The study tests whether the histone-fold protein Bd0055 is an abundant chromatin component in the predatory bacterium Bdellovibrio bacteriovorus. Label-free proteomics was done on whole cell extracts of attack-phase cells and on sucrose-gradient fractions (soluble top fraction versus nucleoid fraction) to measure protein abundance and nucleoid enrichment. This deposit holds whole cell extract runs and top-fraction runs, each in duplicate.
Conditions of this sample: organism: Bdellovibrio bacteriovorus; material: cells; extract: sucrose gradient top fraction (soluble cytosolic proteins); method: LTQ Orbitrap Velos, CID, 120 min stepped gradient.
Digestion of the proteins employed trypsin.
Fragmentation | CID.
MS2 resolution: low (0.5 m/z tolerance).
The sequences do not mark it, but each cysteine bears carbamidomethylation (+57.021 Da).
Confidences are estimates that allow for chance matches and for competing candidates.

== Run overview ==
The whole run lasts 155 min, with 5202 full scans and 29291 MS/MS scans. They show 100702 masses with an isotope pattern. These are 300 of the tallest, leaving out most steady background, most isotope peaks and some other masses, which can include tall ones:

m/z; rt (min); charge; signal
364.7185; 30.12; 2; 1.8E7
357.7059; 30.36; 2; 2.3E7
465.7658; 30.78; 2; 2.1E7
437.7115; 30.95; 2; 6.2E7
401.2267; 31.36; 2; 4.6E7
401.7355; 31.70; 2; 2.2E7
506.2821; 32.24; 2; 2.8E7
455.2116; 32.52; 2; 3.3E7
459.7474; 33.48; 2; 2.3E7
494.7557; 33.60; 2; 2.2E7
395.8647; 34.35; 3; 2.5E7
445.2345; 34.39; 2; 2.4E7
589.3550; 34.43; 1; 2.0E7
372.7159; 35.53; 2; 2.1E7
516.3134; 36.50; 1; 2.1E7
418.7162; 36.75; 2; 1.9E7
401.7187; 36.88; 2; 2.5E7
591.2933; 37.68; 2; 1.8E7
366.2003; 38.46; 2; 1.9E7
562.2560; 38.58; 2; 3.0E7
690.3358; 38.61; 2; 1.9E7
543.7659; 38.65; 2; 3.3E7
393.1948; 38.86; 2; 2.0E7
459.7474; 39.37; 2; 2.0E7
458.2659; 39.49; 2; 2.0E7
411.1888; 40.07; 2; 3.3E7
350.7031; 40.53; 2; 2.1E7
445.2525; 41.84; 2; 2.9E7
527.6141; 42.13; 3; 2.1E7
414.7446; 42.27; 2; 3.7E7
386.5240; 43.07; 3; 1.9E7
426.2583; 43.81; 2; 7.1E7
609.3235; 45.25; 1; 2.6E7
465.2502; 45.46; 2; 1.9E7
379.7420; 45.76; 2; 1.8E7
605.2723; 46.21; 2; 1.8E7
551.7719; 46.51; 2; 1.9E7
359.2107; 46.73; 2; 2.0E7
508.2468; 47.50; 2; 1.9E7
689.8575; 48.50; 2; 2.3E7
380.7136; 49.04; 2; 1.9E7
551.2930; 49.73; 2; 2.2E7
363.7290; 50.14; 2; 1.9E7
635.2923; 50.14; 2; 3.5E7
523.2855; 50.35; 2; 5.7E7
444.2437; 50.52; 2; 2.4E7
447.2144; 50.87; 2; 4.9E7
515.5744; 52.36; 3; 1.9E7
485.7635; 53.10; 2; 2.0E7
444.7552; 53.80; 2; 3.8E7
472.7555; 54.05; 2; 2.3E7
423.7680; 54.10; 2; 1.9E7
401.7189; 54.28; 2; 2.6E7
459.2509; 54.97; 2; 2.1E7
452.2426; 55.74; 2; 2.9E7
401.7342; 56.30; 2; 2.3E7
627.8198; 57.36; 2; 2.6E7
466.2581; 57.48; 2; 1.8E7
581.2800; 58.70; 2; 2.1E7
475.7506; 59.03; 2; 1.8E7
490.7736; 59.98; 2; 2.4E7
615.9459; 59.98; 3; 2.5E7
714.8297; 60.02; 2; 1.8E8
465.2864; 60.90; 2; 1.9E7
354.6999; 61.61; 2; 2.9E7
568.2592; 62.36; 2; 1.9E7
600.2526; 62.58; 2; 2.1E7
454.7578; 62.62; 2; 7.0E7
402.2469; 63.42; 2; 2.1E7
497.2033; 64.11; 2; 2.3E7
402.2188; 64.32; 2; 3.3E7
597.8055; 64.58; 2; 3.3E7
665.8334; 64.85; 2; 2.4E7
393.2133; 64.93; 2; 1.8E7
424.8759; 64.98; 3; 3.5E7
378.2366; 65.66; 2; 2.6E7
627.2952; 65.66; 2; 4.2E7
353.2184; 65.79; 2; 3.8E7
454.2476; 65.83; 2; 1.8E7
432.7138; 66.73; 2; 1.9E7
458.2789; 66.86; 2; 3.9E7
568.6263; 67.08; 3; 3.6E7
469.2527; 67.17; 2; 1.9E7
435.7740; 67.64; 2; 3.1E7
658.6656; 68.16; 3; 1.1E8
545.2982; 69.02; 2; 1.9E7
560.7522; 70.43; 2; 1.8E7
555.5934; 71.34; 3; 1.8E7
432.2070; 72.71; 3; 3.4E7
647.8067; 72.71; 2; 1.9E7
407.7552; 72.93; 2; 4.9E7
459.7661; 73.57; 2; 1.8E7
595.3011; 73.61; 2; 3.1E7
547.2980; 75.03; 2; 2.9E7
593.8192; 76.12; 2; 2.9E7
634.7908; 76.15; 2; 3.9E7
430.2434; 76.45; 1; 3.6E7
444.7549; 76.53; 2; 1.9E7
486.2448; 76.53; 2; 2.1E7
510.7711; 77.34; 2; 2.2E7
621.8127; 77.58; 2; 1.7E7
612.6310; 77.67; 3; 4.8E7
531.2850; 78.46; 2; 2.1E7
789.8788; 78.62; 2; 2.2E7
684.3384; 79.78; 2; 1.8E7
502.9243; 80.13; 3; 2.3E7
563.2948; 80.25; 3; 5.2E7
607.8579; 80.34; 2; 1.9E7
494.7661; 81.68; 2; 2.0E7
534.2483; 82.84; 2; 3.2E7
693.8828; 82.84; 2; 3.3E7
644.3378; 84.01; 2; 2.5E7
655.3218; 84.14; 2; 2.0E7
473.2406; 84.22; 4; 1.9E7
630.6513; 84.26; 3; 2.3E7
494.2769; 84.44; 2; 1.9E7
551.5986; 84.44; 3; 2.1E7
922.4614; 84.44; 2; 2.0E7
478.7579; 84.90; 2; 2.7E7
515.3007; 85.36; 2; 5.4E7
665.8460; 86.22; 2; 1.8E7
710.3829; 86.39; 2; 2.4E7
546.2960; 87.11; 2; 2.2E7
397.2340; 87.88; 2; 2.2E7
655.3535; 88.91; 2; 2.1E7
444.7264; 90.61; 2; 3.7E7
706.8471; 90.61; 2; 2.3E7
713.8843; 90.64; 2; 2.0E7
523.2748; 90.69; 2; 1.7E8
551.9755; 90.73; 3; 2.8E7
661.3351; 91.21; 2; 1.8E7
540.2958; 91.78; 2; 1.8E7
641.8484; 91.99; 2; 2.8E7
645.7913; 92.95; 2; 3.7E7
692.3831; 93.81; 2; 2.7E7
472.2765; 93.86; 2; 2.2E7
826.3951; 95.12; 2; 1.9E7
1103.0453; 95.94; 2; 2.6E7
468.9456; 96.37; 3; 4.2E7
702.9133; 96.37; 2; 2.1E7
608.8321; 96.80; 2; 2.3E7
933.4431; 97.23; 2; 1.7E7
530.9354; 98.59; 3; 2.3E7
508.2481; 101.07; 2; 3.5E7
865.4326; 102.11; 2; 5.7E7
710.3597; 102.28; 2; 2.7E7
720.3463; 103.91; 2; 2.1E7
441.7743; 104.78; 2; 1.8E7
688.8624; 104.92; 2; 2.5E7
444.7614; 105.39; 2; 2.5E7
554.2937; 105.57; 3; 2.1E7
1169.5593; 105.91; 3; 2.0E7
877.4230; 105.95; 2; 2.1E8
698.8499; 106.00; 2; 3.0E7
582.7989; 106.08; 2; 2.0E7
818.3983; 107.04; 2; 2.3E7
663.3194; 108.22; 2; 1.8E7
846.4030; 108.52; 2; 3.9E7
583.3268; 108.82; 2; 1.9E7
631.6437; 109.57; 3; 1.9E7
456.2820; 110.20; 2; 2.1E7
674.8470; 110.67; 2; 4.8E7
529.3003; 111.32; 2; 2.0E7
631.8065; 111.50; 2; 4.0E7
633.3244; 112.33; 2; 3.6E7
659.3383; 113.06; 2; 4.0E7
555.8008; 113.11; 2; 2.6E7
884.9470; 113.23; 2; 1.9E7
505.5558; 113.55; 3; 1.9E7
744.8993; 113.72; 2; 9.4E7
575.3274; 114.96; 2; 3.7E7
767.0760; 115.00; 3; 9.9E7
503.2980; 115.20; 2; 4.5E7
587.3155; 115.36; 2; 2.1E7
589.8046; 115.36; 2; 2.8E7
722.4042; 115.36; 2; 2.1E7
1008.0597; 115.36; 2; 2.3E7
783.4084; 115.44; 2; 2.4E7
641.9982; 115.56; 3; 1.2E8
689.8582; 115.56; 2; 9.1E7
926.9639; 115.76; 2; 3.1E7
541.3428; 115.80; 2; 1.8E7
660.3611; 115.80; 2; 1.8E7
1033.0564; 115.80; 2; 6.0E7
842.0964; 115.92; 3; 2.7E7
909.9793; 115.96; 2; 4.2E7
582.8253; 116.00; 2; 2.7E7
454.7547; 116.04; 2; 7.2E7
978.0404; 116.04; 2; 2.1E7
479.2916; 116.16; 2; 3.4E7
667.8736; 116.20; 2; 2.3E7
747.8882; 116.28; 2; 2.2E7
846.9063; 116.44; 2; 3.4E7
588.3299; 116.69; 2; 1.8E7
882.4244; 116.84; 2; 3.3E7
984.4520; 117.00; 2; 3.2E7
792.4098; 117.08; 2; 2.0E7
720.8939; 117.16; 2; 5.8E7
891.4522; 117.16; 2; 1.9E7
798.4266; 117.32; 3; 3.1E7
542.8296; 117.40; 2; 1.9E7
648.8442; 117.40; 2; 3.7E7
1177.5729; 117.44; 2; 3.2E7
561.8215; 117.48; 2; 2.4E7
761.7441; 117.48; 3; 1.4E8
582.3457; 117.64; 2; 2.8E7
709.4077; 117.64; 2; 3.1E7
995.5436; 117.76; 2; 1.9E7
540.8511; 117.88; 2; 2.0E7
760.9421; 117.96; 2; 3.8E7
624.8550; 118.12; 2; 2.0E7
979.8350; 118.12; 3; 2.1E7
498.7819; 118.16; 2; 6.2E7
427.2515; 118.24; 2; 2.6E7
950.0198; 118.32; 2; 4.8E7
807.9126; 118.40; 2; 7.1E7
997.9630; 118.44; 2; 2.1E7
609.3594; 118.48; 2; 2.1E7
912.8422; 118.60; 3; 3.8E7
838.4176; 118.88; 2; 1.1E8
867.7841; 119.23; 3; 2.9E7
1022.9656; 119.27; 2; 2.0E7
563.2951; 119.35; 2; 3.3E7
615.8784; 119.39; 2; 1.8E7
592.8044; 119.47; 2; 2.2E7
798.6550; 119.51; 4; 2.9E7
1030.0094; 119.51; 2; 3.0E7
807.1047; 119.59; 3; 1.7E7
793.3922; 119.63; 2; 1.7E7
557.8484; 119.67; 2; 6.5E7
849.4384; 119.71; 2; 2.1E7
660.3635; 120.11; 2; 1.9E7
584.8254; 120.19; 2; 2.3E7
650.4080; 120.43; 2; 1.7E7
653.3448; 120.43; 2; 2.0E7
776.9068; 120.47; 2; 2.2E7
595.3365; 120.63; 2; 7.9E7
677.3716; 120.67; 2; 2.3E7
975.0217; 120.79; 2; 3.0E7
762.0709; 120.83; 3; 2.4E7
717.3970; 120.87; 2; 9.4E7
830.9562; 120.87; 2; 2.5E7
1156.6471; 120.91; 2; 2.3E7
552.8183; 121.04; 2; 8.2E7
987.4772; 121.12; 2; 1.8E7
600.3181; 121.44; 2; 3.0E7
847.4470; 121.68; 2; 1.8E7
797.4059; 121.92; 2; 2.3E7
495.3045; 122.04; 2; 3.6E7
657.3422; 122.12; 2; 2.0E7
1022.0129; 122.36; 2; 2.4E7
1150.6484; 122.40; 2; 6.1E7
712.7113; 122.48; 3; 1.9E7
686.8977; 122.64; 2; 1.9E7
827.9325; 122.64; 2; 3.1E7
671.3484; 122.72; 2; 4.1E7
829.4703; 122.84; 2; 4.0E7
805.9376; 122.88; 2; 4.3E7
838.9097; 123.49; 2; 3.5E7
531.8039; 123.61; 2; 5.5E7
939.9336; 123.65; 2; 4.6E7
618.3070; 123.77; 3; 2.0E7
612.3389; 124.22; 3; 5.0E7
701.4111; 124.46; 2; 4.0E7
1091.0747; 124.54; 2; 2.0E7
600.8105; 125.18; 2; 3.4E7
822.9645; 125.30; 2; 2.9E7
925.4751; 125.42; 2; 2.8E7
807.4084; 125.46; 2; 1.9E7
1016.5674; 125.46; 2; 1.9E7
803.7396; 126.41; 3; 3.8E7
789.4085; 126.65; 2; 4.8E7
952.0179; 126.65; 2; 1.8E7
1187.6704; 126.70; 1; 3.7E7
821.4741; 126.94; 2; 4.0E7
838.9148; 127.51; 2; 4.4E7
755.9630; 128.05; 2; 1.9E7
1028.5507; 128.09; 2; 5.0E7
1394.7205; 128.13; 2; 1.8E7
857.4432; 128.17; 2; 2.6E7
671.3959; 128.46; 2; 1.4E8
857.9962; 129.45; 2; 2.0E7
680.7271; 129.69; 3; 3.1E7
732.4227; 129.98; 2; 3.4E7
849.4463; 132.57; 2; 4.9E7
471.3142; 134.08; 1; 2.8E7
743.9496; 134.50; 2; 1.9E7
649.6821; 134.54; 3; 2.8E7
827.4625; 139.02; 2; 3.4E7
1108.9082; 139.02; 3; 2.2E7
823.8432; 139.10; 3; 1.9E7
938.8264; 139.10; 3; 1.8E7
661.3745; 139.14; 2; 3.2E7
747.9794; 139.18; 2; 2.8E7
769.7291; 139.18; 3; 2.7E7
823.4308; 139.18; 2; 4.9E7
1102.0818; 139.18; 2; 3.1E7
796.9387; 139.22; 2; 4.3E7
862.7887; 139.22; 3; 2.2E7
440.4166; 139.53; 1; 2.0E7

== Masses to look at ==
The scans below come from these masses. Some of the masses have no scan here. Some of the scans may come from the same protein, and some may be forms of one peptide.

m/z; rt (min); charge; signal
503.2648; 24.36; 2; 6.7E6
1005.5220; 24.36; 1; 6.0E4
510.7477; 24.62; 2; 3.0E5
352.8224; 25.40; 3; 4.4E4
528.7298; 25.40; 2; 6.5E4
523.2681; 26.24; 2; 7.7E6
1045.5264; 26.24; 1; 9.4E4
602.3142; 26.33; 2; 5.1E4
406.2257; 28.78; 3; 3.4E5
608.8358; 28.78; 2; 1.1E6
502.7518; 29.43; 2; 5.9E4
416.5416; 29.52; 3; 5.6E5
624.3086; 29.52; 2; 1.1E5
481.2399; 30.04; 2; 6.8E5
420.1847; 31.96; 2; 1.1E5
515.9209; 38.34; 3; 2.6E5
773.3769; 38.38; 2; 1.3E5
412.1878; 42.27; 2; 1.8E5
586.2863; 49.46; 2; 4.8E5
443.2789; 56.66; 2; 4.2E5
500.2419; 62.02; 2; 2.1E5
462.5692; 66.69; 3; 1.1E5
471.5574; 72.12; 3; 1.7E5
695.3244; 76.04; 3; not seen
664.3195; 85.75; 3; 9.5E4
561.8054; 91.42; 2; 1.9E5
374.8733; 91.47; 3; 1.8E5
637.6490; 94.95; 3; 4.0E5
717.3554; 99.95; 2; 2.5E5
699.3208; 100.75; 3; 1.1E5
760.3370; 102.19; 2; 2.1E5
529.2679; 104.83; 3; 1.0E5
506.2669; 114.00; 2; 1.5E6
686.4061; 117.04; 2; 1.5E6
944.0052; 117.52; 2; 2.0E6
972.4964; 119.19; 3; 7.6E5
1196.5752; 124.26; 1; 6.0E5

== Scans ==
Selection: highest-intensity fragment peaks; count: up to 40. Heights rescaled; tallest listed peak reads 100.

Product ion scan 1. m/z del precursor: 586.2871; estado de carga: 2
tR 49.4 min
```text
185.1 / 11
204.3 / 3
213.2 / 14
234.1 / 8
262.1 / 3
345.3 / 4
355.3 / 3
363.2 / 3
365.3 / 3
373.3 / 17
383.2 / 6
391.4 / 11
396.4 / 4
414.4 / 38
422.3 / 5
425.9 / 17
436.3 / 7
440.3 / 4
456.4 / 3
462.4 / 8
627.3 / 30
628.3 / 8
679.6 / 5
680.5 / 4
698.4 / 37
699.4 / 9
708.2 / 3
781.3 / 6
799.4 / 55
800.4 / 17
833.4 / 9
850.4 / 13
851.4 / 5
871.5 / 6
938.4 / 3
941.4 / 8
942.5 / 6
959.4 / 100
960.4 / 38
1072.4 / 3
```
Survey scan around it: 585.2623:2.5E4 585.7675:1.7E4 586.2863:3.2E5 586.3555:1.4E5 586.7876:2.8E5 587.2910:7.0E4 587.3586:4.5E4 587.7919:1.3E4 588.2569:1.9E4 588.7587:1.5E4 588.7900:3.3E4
Best candidate: VLCTATYESK
Probability correct: 0.99
Annotated peaks: 185.1 [a2], 213.2 [b2], 234.1 [y2], 355.3 [b3-18], 363.2 [y3], 373.3 [b3], 391.4 [y7-18^2+], 456.4 [b4-18], 627.3 [y5], 698.4 [y6], 699.4 [y6 isotope], 799.4 [y7], 800.4 [y7 isotope], 938.4 [b8], 941.4 [y8-18], 959.4 [y8], 960.4 [y8 isotope], 1072.4 [y9]

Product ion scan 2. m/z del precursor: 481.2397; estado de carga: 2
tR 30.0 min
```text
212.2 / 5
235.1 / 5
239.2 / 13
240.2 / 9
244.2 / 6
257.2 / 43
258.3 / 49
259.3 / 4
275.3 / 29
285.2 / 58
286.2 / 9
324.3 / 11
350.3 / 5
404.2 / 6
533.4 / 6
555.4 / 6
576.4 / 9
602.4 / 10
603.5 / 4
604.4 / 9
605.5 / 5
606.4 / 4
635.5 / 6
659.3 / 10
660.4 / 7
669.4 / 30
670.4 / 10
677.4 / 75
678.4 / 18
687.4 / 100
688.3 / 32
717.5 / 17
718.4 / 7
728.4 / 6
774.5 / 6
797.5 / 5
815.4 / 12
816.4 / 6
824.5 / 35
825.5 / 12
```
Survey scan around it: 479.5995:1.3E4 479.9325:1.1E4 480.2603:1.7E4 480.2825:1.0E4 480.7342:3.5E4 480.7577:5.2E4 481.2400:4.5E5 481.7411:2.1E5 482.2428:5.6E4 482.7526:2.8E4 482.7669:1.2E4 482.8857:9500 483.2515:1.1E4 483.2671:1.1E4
Best candidate: HFTVSDQK
Probability correct: 0.99
Annotated peaks: 239.2 [y4^2+], 257.2 [a2], 258.3 [y2-17], 275.3 [y2], 285.2 [b2], 576.4 [y5], 659.3 [a6 or y6-18], 669.4 [b6-18], 670.4 [b6-18 isotope], 677.4 [y6], 678.4 [y6 isotope], 687.4 [b6], 688.3 [b6 isotope], 797.5 [b7-18], 815.4 [b7], 816.4 [b7 isotope], 824.5 [y7], 825.5 [y7 isotope]

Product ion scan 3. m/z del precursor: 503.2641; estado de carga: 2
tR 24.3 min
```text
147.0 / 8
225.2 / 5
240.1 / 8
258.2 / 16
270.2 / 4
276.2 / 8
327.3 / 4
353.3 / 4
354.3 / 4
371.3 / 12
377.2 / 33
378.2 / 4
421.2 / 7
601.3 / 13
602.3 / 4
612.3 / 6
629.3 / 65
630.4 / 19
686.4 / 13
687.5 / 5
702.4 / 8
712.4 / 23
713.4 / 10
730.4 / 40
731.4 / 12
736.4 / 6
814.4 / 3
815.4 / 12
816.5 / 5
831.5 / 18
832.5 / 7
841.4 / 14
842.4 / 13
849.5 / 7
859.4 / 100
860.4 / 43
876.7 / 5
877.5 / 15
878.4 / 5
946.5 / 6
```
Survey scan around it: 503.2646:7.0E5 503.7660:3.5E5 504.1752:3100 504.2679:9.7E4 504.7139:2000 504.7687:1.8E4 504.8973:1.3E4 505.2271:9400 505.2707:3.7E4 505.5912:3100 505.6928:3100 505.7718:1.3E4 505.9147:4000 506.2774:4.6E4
Best candidate: RLTEETEK
Probability correct: 0.99
Annotated peaks: 147.0 [y1], 258.2 [y2-18], 270.2 [b2], 276.2 [y2], 353.3 [b3-18], 371.3 [b3], 377.2 [y3], 378.2 [y3 isotope], 612.3 [b5-17], 629.3 [b5], 630.4 [b5 isotope], 702.4 [a6], 712.4 [b6-18], 730.4 [b6], 731.4 [b6 isotope], 736.4 [y6], 831.5 [y7-18 or a7], 841.4 [b7-18], 849.5 [y7], 859.4 [b7], 860.4 [b7 isotope]

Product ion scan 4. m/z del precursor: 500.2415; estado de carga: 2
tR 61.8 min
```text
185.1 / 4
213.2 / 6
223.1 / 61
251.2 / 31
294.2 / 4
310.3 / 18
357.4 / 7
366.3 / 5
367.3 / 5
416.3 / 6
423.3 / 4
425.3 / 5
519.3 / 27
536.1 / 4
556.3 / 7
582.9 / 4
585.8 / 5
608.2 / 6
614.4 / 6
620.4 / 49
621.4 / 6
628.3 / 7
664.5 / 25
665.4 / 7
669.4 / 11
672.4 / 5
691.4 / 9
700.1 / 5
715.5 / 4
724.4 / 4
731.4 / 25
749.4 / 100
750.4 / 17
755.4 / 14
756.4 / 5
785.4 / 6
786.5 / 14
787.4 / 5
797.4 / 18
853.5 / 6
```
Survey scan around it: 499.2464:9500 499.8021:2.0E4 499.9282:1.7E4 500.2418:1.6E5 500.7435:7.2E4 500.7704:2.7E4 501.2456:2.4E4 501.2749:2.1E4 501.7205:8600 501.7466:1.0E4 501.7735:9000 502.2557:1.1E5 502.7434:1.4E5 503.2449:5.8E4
Best candidate: SYETPQFK
Probability correct: 0.98
Annotated peaks: 223.1 [a2], 251.2 [b2], 294.2 [y2], 519.3 [y4], 620.4 [y5], 621.4 [y5 isotope], 731.4 [y6-18], 749.4 [y6], 750.4 [y6 isotope], 853.5 [b7]

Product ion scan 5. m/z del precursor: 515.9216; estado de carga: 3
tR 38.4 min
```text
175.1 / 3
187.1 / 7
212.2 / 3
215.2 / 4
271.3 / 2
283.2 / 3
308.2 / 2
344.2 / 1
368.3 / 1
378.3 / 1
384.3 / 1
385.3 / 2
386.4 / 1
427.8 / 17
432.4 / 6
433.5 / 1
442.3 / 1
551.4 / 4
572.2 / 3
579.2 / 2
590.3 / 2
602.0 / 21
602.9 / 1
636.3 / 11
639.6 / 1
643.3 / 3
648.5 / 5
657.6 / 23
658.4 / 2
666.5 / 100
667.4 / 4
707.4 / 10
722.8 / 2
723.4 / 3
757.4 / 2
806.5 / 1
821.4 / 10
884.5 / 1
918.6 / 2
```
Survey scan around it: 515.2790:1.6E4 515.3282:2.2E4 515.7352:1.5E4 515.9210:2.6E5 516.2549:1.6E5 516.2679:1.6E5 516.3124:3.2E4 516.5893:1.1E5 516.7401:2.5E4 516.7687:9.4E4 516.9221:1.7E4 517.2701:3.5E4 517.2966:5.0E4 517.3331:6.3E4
Best candidate: TLETASHSENSTLR
Probability correct: 0.99
Annotated peaks: 175.1 [y1], 187.1 [a2], 215.2 [b2], 551.4 [y10^2+], 572.2 [y5-18], 579.2 [b11^2+], 602.0 [y11^2+], 657.6 [y12-18^2+], 666.5 [y12^2+]

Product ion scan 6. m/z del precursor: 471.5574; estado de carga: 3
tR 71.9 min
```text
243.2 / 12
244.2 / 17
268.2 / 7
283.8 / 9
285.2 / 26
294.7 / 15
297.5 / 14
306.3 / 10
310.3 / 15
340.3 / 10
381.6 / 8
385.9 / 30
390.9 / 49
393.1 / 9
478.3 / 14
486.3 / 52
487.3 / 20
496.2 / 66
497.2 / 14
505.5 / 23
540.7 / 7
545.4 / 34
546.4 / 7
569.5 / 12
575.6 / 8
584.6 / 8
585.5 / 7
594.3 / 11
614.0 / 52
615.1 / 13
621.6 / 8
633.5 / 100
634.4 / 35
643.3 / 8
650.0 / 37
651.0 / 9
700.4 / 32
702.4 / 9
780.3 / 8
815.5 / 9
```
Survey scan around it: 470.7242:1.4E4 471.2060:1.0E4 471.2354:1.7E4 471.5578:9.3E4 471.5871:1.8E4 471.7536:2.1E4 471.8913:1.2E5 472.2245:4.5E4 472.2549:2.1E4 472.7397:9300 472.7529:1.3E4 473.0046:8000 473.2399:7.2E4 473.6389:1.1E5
Best candidate: GEHGDFHFPLEK
Probability correct: 0.99
Annotated peaks: 306.3 [b3-18], 385.9 [y6^2+], 390.9 [b7^2+], 478.3 [b5-18], 486.3 [y4], 487.3 [y4 isotope], 496.2 [b5], 497.2 [b5 isotope], 545.4 [y9^2+], 569.5 [b10^2+], 614.0 [y10^2+], 633.5 [y5], 634.4 [y5 isotope], 643.3 [b6], 780.3 [b7]

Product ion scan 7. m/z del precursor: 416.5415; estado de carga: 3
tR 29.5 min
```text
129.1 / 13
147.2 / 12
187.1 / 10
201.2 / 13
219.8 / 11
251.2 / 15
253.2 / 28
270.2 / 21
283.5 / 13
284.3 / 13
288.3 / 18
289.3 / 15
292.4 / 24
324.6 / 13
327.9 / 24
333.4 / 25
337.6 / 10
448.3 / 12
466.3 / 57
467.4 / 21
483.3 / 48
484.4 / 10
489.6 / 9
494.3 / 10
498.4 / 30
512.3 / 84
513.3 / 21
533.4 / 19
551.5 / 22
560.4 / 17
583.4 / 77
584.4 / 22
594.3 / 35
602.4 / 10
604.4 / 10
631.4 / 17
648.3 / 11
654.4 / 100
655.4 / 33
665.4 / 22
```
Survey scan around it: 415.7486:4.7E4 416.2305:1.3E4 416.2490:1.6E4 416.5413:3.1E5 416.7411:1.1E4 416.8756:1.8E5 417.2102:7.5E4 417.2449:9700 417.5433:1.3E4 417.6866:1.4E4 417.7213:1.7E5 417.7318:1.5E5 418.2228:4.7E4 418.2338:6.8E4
Best candidate: DHNVQAADLHK
Probability correct: 0.99
Annotated peaks: 129.1 [y1-18], 147.2 [y1], 253.2 [b2], 284.3 [y2], 292.4 [y5^2+], 327.9 [y6^2+], 333.4 [b6^2+], 448.3 [b4-18], 466.3 [b4], 467.4 [b4 isotope], 494.3 [y4-18], 498.4 [y9^2+], 512.3 [y4], 513.3 [y4 isotope], 551.5 [b10^2+], 583.4 [y5], 584.4 [y5 isotope], 594.3 [b5], 654.4 [y6], 655.4 [y6 isotope], 665.4 [b6]

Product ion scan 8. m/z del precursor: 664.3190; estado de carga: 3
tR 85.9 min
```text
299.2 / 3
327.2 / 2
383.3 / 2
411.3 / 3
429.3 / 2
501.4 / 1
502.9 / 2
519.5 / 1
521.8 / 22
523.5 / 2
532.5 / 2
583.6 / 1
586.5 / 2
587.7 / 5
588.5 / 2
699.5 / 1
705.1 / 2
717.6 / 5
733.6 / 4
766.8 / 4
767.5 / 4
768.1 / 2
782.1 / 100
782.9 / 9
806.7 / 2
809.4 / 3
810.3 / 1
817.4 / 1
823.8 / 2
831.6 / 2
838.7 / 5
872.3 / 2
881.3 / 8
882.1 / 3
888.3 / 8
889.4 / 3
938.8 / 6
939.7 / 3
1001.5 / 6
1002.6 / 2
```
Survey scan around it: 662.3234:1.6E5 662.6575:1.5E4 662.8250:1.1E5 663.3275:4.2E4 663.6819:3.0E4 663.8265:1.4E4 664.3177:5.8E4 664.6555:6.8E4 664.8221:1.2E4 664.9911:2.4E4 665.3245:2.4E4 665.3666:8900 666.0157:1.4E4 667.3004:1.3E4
Best candidate: ESVLPGGAIEGDRDDYAAR
Probability correct: 0.90
Annotated peaks: 411.3 [b4-18], 521.8 [y15^3+], 733.6 [y14^2+], 782.1 [y15^2+], 838.7 [y16^2+], 888.3 [y17^2+]

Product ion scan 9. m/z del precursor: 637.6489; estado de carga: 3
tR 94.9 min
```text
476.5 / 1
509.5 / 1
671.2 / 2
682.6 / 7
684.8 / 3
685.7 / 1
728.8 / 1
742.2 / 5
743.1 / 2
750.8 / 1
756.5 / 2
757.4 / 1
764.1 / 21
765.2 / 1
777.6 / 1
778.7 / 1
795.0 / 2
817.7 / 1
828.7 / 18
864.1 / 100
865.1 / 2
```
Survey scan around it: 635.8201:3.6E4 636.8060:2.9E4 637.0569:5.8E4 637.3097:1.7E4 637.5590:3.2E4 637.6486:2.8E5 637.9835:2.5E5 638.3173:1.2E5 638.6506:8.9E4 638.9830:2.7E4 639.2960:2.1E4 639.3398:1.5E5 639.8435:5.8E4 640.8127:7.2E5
Best candidate: AIAEYESEVARSESELK
Probability correct: 0.90
Annotated peaks: 682.6 [y12^2+], 764.1 [y13^2+], 828.7 [y14^2+], 864.1 [y15^2+]

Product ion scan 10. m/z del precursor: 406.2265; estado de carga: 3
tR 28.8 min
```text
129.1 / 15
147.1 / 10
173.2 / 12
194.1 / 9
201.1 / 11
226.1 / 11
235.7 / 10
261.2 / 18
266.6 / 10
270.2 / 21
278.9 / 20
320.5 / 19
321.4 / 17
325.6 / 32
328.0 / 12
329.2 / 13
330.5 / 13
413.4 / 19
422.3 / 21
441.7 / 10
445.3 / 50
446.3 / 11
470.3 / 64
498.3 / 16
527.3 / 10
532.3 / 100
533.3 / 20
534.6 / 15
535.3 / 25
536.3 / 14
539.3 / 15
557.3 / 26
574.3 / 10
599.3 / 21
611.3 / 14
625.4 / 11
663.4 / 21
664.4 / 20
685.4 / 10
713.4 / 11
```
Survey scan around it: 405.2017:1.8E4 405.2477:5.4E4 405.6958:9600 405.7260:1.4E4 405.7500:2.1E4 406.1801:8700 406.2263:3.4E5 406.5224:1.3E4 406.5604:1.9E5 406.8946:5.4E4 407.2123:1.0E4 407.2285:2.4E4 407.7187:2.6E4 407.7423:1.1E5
Best candidate: IRAESQSAINK
Probability correct: 0.99
Annotated peaks: 129.1 [y1-18], 147.1 [y1], 235.7 [b4^2+], 261.2 [y2], 266.6 [y5^2+], 270.2 [b2], 422.3 [b8^2+], 445.3 [y4], 446.3 [y4 isotope], 470.3 [b4], 532.3 [y5], 533.3 [y5 isotope], 539.3 [b5-18], 557.3 [b5], 685.4 [b6]

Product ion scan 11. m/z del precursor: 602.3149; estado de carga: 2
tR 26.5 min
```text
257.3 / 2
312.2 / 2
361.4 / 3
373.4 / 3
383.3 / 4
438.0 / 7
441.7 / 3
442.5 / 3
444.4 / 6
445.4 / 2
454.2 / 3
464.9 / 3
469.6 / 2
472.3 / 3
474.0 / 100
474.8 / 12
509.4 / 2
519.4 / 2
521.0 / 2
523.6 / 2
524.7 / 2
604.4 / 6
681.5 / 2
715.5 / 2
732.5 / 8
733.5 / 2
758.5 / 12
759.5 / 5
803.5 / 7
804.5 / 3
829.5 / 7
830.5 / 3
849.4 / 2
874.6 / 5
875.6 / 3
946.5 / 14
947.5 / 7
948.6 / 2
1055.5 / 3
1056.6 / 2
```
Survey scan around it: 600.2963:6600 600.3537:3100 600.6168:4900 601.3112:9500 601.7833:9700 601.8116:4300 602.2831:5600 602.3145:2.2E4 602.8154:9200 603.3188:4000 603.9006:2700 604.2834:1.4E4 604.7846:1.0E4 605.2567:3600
Best candidate: EAEAAKNETLK
Probability correct: 0.99
Annotated peaks: 312.2 [b3-18], 361.4 [y3], 373.4 [a4], 383.3 [b4-18], 438.0 [y8^2+], 444.4 [a5], 454.2 [b5-18], 604.4 [y5], 715.5 [y6-17], 732.5 [y6], 733.5 [y6 isotope], 803.5 [y7], 804.5 [y7 isotope], 874.6 [y8], 875.6 [y8 isotope]

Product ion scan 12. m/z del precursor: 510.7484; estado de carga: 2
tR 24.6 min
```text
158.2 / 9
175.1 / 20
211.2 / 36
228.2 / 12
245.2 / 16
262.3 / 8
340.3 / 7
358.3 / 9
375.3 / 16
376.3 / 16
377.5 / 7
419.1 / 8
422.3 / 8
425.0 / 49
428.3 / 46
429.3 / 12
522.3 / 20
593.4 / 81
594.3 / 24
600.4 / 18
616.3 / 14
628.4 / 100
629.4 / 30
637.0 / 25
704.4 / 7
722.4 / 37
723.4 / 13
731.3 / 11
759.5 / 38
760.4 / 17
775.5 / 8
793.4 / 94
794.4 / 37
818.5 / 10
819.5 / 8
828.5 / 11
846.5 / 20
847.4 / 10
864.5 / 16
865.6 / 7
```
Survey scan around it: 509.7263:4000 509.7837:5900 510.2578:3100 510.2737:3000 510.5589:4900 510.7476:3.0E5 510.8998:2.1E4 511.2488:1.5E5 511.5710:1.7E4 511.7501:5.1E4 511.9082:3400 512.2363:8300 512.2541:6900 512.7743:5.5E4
Best candidate: ARAEAEMSR
Probability correct: 0.99
Annotated peaks: 158.2 [y1-17], 175.1 [y1], 211.2 [b2-17], 228.2 [b2], 245.2 [y2-17], 262.3 [y2], 375.3 [y3-18], 376.3 [y3-17], 428.3 [b4], 429.3 [b4 isotope], 522.3 [y4], 593.4 [y5], 594.3 [y5 isotope], 600.4 [a6], 628.4 [b6], 629.4 [b6 isotope], 704.4 [y6-18], 722.4 [y6], 723.4 [y6 isotope], 759.5 [b7], 760.4 [b7 isotope], 775.5 [y7-18], 793.4 [y7], 794.4 [y7 isotope], 828.5 [b8-18], 846.5 [b8], 847.4 [b8 isotope]

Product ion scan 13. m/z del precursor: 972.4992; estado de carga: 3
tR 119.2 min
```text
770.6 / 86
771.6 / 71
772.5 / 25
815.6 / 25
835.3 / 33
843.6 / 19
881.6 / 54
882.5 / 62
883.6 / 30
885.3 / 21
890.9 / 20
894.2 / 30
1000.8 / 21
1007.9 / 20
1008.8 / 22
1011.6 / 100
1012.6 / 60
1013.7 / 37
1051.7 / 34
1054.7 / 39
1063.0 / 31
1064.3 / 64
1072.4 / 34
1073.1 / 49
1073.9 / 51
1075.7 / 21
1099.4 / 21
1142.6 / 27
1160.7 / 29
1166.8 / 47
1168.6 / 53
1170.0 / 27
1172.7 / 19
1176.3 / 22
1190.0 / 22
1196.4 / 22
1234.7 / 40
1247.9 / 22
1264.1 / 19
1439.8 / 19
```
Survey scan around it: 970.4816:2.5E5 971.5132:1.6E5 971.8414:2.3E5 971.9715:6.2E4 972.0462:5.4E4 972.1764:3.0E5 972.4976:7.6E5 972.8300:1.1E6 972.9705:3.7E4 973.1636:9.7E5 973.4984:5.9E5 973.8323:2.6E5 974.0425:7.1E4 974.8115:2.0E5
Best candidate: unassigned

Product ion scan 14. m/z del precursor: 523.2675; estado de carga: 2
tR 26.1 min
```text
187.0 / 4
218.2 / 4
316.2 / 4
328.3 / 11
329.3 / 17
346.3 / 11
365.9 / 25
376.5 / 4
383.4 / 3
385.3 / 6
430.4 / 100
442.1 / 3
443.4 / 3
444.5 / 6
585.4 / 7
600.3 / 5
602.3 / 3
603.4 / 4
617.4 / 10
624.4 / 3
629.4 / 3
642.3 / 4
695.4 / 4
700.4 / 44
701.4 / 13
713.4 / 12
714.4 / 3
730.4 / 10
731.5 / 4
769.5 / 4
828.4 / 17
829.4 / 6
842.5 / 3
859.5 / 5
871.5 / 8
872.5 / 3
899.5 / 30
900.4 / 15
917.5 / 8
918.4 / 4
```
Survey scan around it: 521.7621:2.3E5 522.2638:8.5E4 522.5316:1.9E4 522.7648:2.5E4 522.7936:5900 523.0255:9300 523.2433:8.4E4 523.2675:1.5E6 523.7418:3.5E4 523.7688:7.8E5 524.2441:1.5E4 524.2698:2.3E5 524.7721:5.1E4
Best candidate: ADELRDQAK
Probability correct: 0.99
Annotated peaks: 187.0 [b2], 218.2 [y2], 316.2 [b3], 328.3 [y3-18], 329.3 [y3-17], 346.3 [y3], 365.9 [y6^2+], 430.4 [y7^2+], 443.4 [y4-18], 585.4 [b5], 600.3 [y5-17], 617.4 [y5], 700.4 [b6], 701.4 [b6 isotope], 713.4 [y6-17], 714.4 [y6-17 isotope], 730.4 [y6], 731.5 [y6 isotope], 828.4 [b7], 829.4 [b7 isotope], 842.5 [y7-17], 859.5 [y7], 871.5 [a8], 899.5 [b8], 900.4 [b8 isotope]

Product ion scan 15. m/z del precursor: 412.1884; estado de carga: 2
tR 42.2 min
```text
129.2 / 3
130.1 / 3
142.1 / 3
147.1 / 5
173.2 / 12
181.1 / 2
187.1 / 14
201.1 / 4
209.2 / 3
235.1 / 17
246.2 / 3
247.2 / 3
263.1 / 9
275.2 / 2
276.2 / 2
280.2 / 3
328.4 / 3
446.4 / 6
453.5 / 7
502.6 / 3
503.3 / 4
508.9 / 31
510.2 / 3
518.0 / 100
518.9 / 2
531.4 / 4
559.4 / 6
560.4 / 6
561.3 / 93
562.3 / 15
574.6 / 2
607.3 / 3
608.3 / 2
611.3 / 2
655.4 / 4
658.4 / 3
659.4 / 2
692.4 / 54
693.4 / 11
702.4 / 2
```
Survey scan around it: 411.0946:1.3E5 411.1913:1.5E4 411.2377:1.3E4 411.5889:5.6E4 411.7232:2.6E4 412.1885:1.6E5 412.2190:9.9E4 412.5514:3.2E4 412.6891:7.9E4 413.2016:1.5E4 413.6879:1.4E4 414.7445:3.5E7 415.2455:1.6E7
Best candidate: MMDVAEK
Probability correct: 0.98
Annotated peaks: 129.2 [y1-18], 130.1 [y1-17], 147.1 [y1], 235.1 [a2], 263.1 [b2], 276.2 [y2], 446.4 [y4], 561.3 [y5], 562.3 [y5 isotope], 692.4 [y6], 693.4 [y6 isotope]

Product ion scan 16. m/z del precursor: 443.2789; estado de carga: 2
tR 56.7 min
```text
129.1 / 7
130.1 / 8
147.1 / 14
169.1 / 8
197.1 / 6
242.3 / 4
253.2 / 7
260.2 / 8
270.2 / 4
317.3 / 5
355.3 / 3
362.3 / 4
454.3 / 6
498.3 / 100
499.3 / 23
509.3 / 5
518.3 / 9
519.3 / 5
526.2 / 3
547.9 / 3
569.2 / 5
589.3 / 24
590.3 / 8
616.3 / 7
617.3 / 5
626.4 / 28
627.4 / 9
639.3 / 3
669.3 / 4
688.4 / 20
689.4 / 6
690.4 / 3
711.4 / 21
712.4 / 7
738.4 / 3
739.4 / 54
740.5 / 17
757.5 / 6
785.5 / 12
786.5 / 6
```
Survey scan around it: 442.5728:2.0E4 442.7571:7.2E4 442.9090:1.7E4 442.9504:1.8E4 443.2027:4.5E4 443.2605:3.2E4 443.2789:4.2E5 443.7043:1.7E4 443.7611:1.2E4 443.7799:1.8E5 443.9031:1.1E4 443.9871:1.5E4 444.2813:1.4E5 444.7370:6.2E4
Best candidate: IRLDAGLK
Probability correct: 0.85
Annotated peaks: 129.1 [y1-18], 130.1 [y1-17], 147.1 [y1], 253.2 [b2-17], 260.2 [y2], 270.2 [b2], 317.3 [y3], 355.3 [a3], 498.3 [b4], 499.3 [b4 isotope], 569.2 [b5], 616.3 [y6], 626.4 [b6], 627.4 [b6 isotope], 711.4 [a7], 739.4 [b7], 740.5 [b7 isotope]

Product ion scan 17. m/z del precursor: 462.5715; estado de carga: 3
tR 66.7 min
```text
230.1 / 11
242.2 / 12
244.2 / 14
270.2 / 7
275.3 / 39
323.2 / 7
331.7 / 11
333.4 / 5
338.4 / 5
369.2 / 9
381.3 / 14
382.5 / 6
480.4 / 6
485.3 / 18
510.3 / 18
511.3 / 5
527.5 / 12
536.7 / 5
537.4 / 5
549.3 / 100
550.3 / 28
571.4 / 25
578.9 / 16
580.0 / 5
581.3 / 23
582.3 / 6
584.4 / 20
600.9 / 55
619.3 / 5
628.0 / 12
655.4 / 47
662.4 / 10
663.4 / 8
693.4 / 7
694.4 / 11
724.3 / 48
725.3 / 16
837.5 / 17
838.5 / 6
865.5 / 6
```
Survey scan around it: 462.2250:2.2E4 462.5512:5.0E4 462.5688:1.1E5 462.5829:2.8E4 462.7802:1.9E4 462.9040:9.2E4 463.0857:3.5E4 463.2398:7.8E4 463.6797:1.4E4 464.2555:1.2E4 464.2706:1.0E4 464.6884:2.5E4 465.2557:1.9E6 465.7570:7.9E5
Best candidate: MINHEVLPNYR
Probability correct: 0.99
Annotated peaks: 275.3 [y4^2+], 331.7 [y5^2+], 338.4 [y2], 381.3 [y6^2+ or y9^3+], 549.3 [y4], 550.3 [y4 isotope], 571.4 [y9^2+], 628.0 [y10^2+], 662.4 [y5], 724.3 [b6], 725.3 [b6 isotope], 837.5 [b7], 838.5 [b7 isotope]

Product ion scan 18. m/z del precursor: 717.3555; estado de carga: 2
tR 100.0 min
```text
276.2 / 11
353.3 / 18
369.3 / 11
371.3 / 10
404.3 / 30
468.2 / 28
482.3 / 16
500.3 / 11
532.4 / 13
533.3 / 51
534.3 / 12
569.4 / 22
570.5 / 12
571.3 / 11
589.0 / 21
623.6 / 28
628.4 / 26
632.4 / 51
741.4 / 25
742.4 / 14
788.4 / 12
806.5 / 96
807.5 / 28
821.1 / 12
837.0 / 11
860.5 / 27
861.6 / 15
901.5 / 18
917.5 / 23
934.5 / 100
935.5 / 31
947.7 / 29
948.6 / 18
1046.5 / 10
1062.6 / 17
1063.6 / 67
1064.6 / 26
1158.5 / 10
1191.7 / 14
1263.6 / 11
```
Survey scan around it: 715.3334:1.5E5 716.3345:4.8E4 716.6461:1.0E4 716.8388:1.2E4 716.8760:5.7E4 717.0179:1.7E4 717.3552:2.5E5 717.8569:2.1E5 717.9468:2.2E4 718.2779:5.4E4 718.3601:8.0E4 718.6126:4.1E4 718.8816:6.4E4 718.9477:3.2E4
Best candidate: GISLEQLCEQTR
Probability correct: 0.99
Annotated peaks: 276.2 [y2], 353.3 [b4-18], 371.3 [b4], 404.3 [y3], 482.3 [b5-18], 500.3 [b5], 532.4 [y8^2+], 533.3 [y4], 534.3 [y4 isotope], 589.0 [y9^2+], 628.4 [b6], 632.4 [y10^2+], 741.4 [b7], 742.4 [b7 isotope], 806.5 [y6], 807.5 [y6 isotope], 901.5 [b8], 917.5 [y7-17], 934.5 [y7], 935.5 [y7 isotope], 1046.5 [y8-17], 1063.6 [y8], 1064.6 [y8 isotope], 1158.5 [b10], 1263.6 [y10]

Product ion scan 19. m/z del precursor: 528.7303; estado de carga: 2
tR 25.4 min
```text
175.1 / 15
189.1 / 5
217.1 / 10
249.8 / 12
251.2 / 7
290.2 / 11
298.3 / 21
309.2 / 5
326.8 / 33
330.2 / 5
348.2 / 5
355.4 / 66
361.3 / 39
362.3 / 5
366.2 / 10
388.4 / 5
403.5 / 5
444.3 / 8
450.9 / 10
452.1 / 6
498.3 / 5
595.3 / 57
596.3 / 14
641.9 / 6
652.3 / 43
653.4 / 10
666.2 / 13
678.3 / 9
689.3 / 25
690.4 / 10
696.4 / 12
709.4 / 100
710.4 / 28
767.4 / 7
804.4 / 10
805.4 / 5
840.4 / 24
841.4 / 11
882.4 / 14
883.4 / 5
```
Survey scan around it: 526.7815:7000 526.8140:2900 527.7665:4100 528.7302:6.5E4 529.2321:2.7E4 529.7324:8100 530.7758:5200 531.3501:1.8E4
Best candidate: TDMGGPHADR
Probability correct: 0.99
Annotated peaks: 175.1 [y1], 189.1 [a2], 217.1 [b2], 290.2 [y2], 298.3 [y5^2+], 326.8 [y6^2+], 330.2 [b3-18], 348.2 [b3], 355.4 [y7^2+], 361.3 [y3], 362.3 [y3 isotope], 444.3 [b5-18], 498.3 [y4], 595.3 [y5], 596.3 [y5 isotope], 652.3 [y6], 653.4 [y6 isotope], 678.3 [b7-18], 696.4 [b7], 709.4 [y7], 710.4 [y7 isotope], 767.4 [b8], 840.4 [y8], 841.4 [y8 isotope], 882.4 [b9], 883.4 [b9 isotope]

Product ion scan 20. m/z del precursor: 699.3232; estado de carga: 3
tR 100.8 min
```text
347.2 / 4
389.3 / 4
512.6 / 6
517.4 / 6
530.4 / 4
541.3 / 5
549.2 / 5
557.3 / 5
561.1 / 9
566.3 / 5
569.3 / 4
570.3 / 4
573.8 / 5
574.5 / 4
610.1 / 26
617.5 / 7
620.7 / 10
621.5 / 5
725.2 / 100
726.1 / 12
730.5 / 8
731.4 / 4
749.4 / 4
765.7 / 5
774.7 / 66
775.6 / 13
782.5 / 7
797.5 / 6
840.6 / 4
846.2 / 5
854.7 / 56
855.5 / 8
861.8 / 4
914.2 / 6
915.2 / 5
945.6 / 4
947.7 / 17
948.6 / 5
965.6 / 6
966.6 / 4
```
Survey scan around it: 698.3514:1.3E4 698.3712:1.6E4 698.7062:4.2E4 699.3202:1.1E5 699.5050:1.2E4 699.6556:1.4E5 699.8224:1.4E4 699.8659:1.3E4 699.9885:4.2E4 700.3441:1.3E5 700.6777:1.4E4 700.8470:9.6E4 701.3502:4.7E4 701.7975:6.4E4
Best candidate: SDWCVTGGSSGGYGALHLGSK
Probability correct: 0.99
Annotated peaks: 389.3 [b3], 530.4 [y11^2+], 541.3 [y5], 549.2 [b4], 617.5 [y13^2+], 725.2 [y16^2+], 749.4 [b6], 774.7 [y17^2+], 782.5 [y8], 854.7 [y18^2+], 945.6 [y9], 947.7 [y19^2+]

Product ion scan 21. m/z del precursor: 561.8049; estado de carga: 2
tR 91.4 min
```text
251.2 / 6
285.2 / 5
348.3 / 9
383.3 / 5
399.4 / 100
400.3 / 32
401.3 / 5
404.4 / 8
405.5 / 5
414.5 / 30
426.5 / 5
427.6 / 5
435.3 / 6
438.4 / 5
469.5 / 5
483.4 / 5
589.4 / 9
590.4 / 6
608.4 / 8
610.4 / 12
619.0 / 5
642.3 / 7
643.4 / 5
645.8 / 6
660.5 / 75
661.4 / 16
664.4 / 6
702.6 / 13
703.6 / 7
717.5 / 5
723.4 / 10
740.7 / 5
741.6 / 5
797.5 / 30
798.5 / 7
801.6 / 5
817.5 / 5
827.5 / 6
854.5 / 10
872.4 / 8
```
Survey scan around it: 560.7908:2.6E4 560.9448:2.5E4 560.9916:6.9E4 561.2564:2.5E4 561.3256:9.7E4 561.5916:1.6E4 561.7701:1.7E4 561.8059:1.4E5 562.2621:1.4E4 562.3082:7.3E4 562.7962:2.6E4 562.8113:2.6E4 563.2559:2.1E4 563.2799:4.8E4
Best candidate: DPLHFLPQR
Probability correct: 0.98
Annotated peaks: 285.2 [y2-18], 383.3 [y3-17], 399.4 [y6^2+], 400.3 [y3], 401.3 [y3 isotope], 435.3 [a4], 610.4 [b5], 660.5 [y5], 661.4 [y5 isotope], 723.4 [b6], 797.5 [y6], 798.5 [y6 isotope]

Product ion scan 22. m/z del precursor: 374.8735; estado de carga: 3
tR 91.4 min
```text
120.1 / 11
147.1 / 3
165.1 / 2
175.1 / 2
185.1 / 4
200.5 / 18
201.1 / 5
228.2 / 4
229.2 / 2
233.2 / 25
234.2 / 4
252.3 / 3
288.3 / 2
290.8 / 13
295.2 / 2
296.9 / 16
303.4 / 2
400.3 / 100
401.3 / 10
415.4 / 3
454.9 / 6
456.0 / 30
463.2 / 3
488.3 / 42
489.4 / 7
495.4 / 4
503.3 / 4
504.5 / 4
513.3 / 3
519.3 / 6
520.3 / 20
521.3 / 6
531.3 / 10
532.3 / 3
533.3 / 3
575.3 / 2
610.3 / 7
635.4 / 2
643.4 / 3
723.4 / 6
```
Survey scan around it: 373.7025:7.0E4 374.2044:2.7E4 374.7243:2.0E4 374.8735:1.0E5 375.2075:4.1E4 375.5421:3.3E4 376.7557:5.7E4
The same neutral mass as scan 21, at another charge and at about the same time. Recurring here: scan 21's b5, b6 and y3.
Best candidate: DPLHFLPQR
Probability correct: 0.99
Annotated peaks: 120.1 [imm(F)], 175.1 [y1], 185.1 [a2], 200.5 [y3^2+], 296.9 [b5-18^2+], 303.4 [y2], 400.3 [y3], 401.3 [y3 isotope], 456.0 [y7^2+], 463.2 [b4], 504.5 [y8^2+], 513.3 [y4], 610.3 [b5], 723.4 [b6]

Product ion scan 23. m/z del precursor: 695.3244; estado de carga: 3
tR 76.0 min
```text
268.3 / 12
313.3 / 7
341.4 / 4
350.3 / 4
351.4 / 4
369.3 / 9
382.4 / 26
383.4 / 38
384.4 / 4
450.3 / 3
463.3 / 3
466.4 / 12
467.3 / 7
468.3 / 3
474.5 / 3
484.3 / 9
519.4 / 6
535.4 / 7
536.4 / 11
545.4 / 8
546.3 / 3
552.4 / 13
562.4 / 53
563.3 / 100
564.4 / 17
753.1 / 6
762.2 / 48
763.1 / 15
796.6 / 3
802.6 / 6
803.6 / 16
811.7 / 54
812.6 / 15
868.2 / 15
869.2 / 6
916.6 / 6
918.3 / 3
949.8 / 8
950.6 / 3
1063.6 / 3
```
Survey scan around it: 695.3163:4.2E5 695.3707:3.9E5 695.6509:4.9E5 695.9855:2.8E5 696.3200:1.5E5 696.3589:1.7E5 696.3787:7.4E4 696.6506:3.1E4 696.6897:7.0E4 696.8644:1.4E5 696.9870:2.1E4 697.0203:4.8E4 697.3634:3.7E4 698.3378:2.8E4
Best candidate: no reliable match

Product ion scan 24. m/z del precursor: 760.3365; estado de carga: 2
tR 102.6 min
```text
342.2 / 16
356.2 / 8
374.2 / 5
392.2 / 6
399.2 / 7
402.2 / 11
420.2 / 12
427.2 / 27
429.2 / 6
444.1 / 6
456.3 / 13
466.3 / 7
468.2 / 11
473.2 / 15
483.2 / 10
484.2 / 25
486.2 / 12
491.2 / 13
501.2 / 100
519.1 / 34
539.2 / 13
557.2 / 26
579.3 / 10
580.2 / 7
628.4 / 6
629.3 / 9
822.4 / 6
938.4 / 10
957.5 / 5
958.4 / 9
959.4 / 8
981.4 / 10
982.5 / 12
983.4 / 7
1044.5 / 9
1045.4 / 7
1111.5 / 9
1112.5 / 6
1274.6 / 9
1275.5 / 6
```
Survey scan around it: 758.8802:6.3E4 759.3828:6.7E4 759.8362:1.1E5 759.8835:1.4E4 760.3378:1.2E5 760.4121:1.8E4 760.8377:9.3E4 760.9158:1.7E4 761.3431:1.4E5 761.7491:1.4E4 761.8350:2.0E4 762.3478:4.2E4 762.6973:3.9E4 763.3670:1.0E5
Best candidate: no peptide assigned

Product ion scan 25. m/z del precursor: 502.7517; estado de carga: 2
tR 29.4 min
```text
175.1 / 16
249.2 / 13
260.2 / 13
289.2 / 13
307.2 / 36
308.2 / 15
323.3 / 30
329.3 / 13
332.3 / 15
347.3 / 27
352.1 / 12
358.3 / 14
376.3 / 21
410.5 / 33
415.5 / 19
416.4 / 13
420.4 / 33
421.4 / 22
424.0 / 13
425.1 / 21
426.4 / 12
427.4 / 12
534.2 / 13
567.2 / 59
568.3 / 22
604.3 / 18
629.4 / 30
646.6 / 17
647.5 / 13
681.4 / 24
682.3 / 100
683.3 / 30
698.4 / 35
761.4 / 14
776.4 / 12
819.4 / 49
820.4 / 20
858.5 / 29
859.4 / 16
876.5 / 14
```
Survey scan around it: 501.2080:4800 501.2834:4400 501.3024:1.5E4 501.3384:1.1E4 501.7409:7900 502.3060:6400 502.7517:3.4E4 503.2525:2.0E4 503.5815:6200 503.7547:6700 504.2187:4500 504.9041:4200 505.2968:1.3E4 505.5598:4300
Best candidate: KDGHFICK
Probability correct: 0.95
Annotated peaks: 289.2 [y2-18], 307.2 [y2], 420.4 [y3], 567.2 [y4], 681.4 [b6-17], 698.4 [b6], 761.4 [y6], 858.5 [b7], 859.4 [b7 isotope], 876.5 [y7]

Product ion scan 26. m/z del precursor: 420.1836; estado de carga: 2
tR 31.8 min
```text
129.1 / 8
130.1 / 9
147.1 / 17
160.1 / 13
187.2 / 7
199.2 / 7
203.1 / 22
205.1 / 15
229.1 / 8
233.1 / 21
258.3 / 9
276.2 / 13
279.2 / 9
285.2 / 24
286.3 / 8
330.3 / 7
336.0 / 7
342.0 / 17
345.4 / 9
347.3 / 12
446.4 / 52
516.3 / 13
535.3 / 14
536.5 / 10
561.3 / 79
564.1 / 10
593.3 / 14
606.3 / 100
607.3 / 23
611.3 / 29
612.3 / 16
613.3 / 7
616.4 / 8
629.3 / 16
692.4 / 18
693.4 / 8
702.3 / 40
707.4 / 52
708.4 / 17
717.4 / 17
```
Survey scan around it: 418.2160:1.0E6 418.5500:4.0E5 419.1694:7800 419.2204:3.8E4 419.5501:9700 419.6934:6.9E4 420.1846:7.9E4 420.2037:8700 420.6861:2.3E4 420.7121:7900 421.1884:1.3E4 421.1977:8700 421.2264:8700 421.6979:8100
Relative to scan 15, this peptide measures about 15.99 Da heavier. Recurring here: that scan's y1, y2, y4 and y5. Shifted by that mass: scan 15's b2 to 279.2, y6 to 708.4.
Best candidate: MM[+15.9949]DVAEK
Probability correct: 0.50
Close rivals: M[+15.9949]MDVAEK (confidence 0.45)
Too few site-determining ions to place the modification firmly.
Annotated peaks (best match): 129.1 [y1-18], 130.1 [y1-17], 147.1 [y1], 276.2 [y2], 279.2 [b2], 330.3 [y3-17], 347.3 [y3], 446.4 [y4], 561.3 [y5], 564.1 [b5], 708.4 [y6]

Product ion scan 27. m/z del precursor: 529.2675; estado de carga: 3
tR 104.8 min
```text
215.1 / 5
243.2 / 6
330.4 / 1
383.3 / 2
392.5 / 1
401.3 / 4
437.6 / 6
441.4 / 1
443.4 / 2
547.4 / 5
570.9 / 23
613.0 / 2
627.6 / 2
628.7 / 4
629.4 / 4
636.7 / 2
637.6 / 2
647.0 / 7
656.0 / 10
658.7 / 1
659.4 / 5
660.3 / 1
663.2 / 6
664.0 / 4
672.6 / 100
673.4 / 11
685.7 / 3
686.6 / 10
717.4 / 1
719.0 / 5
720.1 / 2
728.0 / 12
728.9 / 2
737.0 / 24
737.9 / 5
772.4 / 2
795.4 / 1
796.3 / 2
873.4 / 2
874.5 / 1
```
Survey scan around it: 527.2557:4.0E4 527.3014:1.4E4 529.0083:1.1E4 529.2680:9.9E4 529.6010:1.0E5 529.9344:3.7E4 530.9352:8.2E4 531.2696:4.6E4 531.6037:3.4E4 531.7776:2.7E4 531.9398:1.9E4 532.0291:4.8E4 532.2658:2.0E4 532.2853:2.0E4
Best candidate: IESYGYTLFEVHK
Probability correct: 0.99
Annotated peaks: 215.1 [a2], 243.2 [b2], 547.4 [y9^2+], 628.7 [y10^2+], 659.4 [y5], 660.3 [y5 isotope], 672.6 [y11^2+], 728.0 [y12-18^2+], 737.0 [y12^2+], 772.4 [y6]

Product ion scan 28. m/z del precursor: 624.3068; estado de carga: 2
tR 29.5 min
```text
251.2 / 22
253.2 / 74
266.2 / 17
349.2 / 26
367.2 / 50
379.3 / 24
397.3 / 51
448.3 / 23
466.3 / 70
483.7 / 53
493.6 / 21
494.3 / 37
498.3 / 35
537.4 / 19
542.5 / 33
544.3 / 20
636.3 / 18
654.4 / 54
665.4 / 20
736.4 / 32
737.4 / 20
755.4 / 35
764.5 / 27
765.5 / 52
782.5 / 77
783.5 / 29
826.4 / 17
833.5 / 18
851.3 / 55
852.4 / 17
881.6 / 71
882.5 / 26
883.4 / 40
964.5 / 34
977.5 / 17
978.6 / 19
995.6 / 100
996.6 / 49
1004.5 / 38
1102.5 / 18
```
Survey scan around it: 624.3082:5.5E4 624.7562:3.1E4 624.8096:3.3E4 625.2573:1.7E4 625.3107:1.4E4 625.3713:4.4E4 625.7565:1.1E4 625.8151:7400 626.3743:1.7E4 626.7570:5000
Same neutral mass as scan 7, in a different charge state and at about the same time. Shared peaks include that scan's b2, b4, b6, y6 and y9^2+.
Best candidate: DHNVQAADLHK
Probability correct: 0.99
Annotated peaks: 253.2 [b2], 266.2 [y2-18], 349.2 [b3-18], 367.2 [b3], 379.3 [y3-18], 397.3 [y3], 448.3 [b4-18], 466.3 [b4], 498.3 [y9^2+], 654.4 [y6], 665.4 [b6], 736.4 [b7], 737.4 [b7 isotope], 764.5 [y7-18], 782.5 [y7], 783.5 [y7 isotope], 833.5 [b8-18], 851.3 [b8], 852.4 [b8 isotope], 881.6 [y8], 882.5 [y8 isotope], 964.5 [b9], 977.5 [y9-18], 978.6 [y9-17], 995.6 [y9], 996.6 [y9 isotope]

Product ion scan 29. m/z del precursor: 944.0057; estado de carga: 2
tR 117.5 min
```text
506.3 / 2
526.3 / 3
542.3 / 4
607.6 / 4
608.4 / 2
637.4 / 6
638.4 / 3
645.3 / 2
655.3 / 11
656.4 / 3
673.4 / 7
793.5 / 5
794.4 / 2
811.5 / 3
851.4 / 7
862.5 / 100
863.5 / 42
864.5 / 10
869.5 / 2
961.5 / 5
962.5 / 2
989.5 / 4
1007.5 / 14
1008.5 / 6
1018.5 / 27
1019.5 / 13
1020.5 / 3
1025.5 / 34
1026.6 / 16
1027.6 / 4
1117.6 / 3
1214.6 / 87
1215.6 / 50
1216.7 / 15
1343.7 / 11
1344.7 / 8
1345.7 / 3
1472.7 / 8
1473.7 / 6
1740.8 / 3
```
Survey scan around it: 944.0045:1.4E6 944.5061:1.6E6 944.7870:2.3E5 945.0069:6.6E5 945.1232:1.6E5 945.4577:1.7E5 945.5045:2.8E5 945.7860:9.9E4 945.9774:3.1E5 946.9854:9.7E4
Best candidate: no confident match

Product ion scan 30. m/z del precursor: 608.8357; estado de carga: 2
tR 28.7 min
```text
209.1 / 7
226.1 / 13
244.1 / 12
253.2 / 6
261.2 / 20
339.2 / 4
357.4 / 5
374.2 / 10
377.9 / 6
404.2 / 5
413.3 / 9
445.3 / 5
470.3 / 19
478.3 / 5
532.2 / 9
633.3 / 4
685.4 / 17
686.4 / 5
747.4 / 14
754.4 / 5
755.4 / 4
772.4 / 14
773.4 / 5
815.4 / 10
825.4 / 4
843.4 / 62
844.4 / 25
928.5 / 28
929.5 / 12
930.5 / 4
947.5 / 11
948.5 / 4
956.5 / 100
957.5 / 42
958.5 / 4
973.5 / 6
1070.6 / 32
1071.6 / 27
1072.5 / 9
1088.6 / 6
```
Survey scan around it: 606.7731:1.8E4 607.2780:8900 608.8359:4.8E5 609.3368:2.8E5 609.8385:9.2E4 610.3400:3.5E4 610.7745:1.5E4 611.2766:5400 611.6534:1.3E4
Same neutral mass as scan 10, at another charge and at about the same time. The peaks in common include scan 10's b4, b6, y2, y4 and y5.
Best candidate: IRAESQSAINK
Probability correct: 0.99
Annotated peaks: 244.1 [y2-17], 253.2 [b2-17], 261.2 [y2], 357.4 [y3-17], 374.2 [y3], 445.3 [y4], 470.3 [b4], 532.2 [y5], 685.4 [b6], 686.4 [b6 isotope], 747.4 [y7], 754.4 [b7-18], 772.4 [b7], 773.4 [b7 isotope], 815.4 [a8], 825.4 [b8-18], 843.4 [b8], 844.4 [b8 isotope], 928.5 [a9], 947.5 [y9], 948.5 [y9 isotope], 956.5 [b9], 957.5 [b9 isotope], 1070.6 [b10]

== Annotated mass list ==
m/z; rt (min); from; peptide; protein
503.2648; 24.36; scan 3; RLTEETEK; Uncharacterized protein (Q6MJS2)
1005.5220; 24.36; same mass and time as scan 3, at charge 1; RLTEETEK; Uncharacterized protein (Q6MJS2)
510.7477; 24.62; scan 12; ARAEAEMSR; Uncharacterized protein (Q6MJS2)
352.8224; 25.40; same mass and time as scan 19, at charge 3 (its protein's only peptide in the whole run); TDMGGPHADR; atsC (rests on one peptide)
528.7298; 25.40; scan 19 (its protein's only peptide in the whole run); TDMGGPHADR; atsC (rests on one peptide)
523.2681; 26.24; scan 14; ADELRDQAK; Uncharacterized protein (Q6MJS2)
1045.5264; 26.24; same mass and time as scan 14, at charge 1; ADELRDQAK; Uncharacterized protein (Q6MJS2)
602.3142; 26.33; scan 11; EAEAAKNETLK; Uncharacterized protein (Q6MJS2)
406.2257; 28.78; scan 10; IRAESQSAINK; Uncharacterized protein (Q6MJS2)
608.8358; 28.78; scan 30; IRAESQSAINK; Uncharacterized protein (Q6MJS2)
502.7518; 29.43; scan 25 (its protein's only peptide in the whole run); KDGHFICK; rlmE (rests on one peptide)
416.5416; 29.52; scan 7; DHNVQAADLHK; 2-oxoglutarate-dependent ethylene/succinate-forming enzyme (Q6MQL3)
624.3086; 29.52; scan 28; DHNVQAADLHK; 2-oxoglutarate-dependent ethylene/succinate-forming enzyme (Q6MQL3)
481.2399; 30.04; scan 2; HFTVSDQK; Probable Enterochelin esterase (Q6MMK6)
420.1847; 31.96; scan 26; MM[+15.9949]DVAEK (site uncertain); rph
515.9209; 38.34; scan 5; TLETASHSENSTLR; 2-oxoglutarate-dependent ethylene/succinate-forming enzyme (Q6MQL3)
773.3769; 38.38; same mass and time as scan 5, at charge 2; TLETASHSENSTLR; 2-oxoglutarate-dependent ethylene/succinate-forming enzyme (Q6MQL3)
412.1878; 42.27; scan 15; MMDVAEK; rph
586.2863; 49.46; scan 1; VLCTATYESK; rph
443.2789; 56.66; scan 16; IRLDAGLK; Uncharacterized protein (Q6MJS2)
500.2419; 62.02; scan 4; SYETPQFK; Probable Enterochelin esterase (Q6MMK6)
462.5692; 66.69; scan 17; MINHEVLPNYR; Probable Enterochelin esterase (Q6MMK6)
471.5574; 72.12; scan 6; GEHGDFHFPLEK; Probable Enterochelin esterase (Q6MMK6)
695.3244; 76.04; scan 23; unknown; -
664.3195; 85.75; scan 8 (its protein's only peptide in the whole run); ESVLPGGAIEGDRDDYAAR; glpD (rests on one peptide)
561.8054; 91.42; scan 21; DPLHFLPQR; Probable Enterochelin esterase (Q6MMK6)
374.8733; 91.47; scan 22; DPLHFLPQR; Probable Enterochelin esterase (Q6MMK6)
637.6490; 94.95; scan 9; AIAEYESEVARSESELK; Uncharacterized protein (Q6MJS2)
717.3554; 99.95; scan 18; GISLEQLCEQTR; tatD
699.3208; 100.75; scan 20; SDWCVTGGSSGGYGALHLGSK; Probable Enterochelin esterase (Q6MMK6)
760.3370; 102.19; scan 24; unknown; -
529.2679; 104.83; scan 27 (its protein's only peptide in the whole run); IESYGYTLFEVHK; Metallo-beta-lactamase superfamily protein (Q6MKK1) (rests on one peptide)
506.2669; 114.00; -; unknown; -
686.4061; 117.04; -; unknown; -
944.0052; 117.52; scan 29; unknown; -
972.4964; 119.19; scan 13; unknown; -
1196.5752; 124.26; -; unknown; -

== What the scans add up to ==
- Scans 1, 15 and 26: 2 peptides of Ribonuclease PH (rph, Q6MJR9). These scans cover residues 37-46 and 215-221 of its 243 residues.
- Scans 2, 4, 6, 17, 20, 21 and 22: 6 peptides of Probable Enterochelin esterase (Bd1622, Q6MMK6). These scans cover residues 1-19, 136-164, 237-248 and 264-272 of its 340 residues.
- Scans 3, 9, 10, 11, 12, 14, 16 and 30: 7 peptides of Uncharacterized protein (Bd2697, Q6MJS2). These scans cover residues 73-83, 158-166, 185-195, 233-241, 326-350 and 395-402 of its 407 residues.
- Scans 5, 7 and 28: 2 peptides of 2-oxoglutarate-dependent ethylene/succinate-forming enzyme (Bd0452, Q6MQL3). These scans cover residues 3-16 and 55-65 of its 327 residues.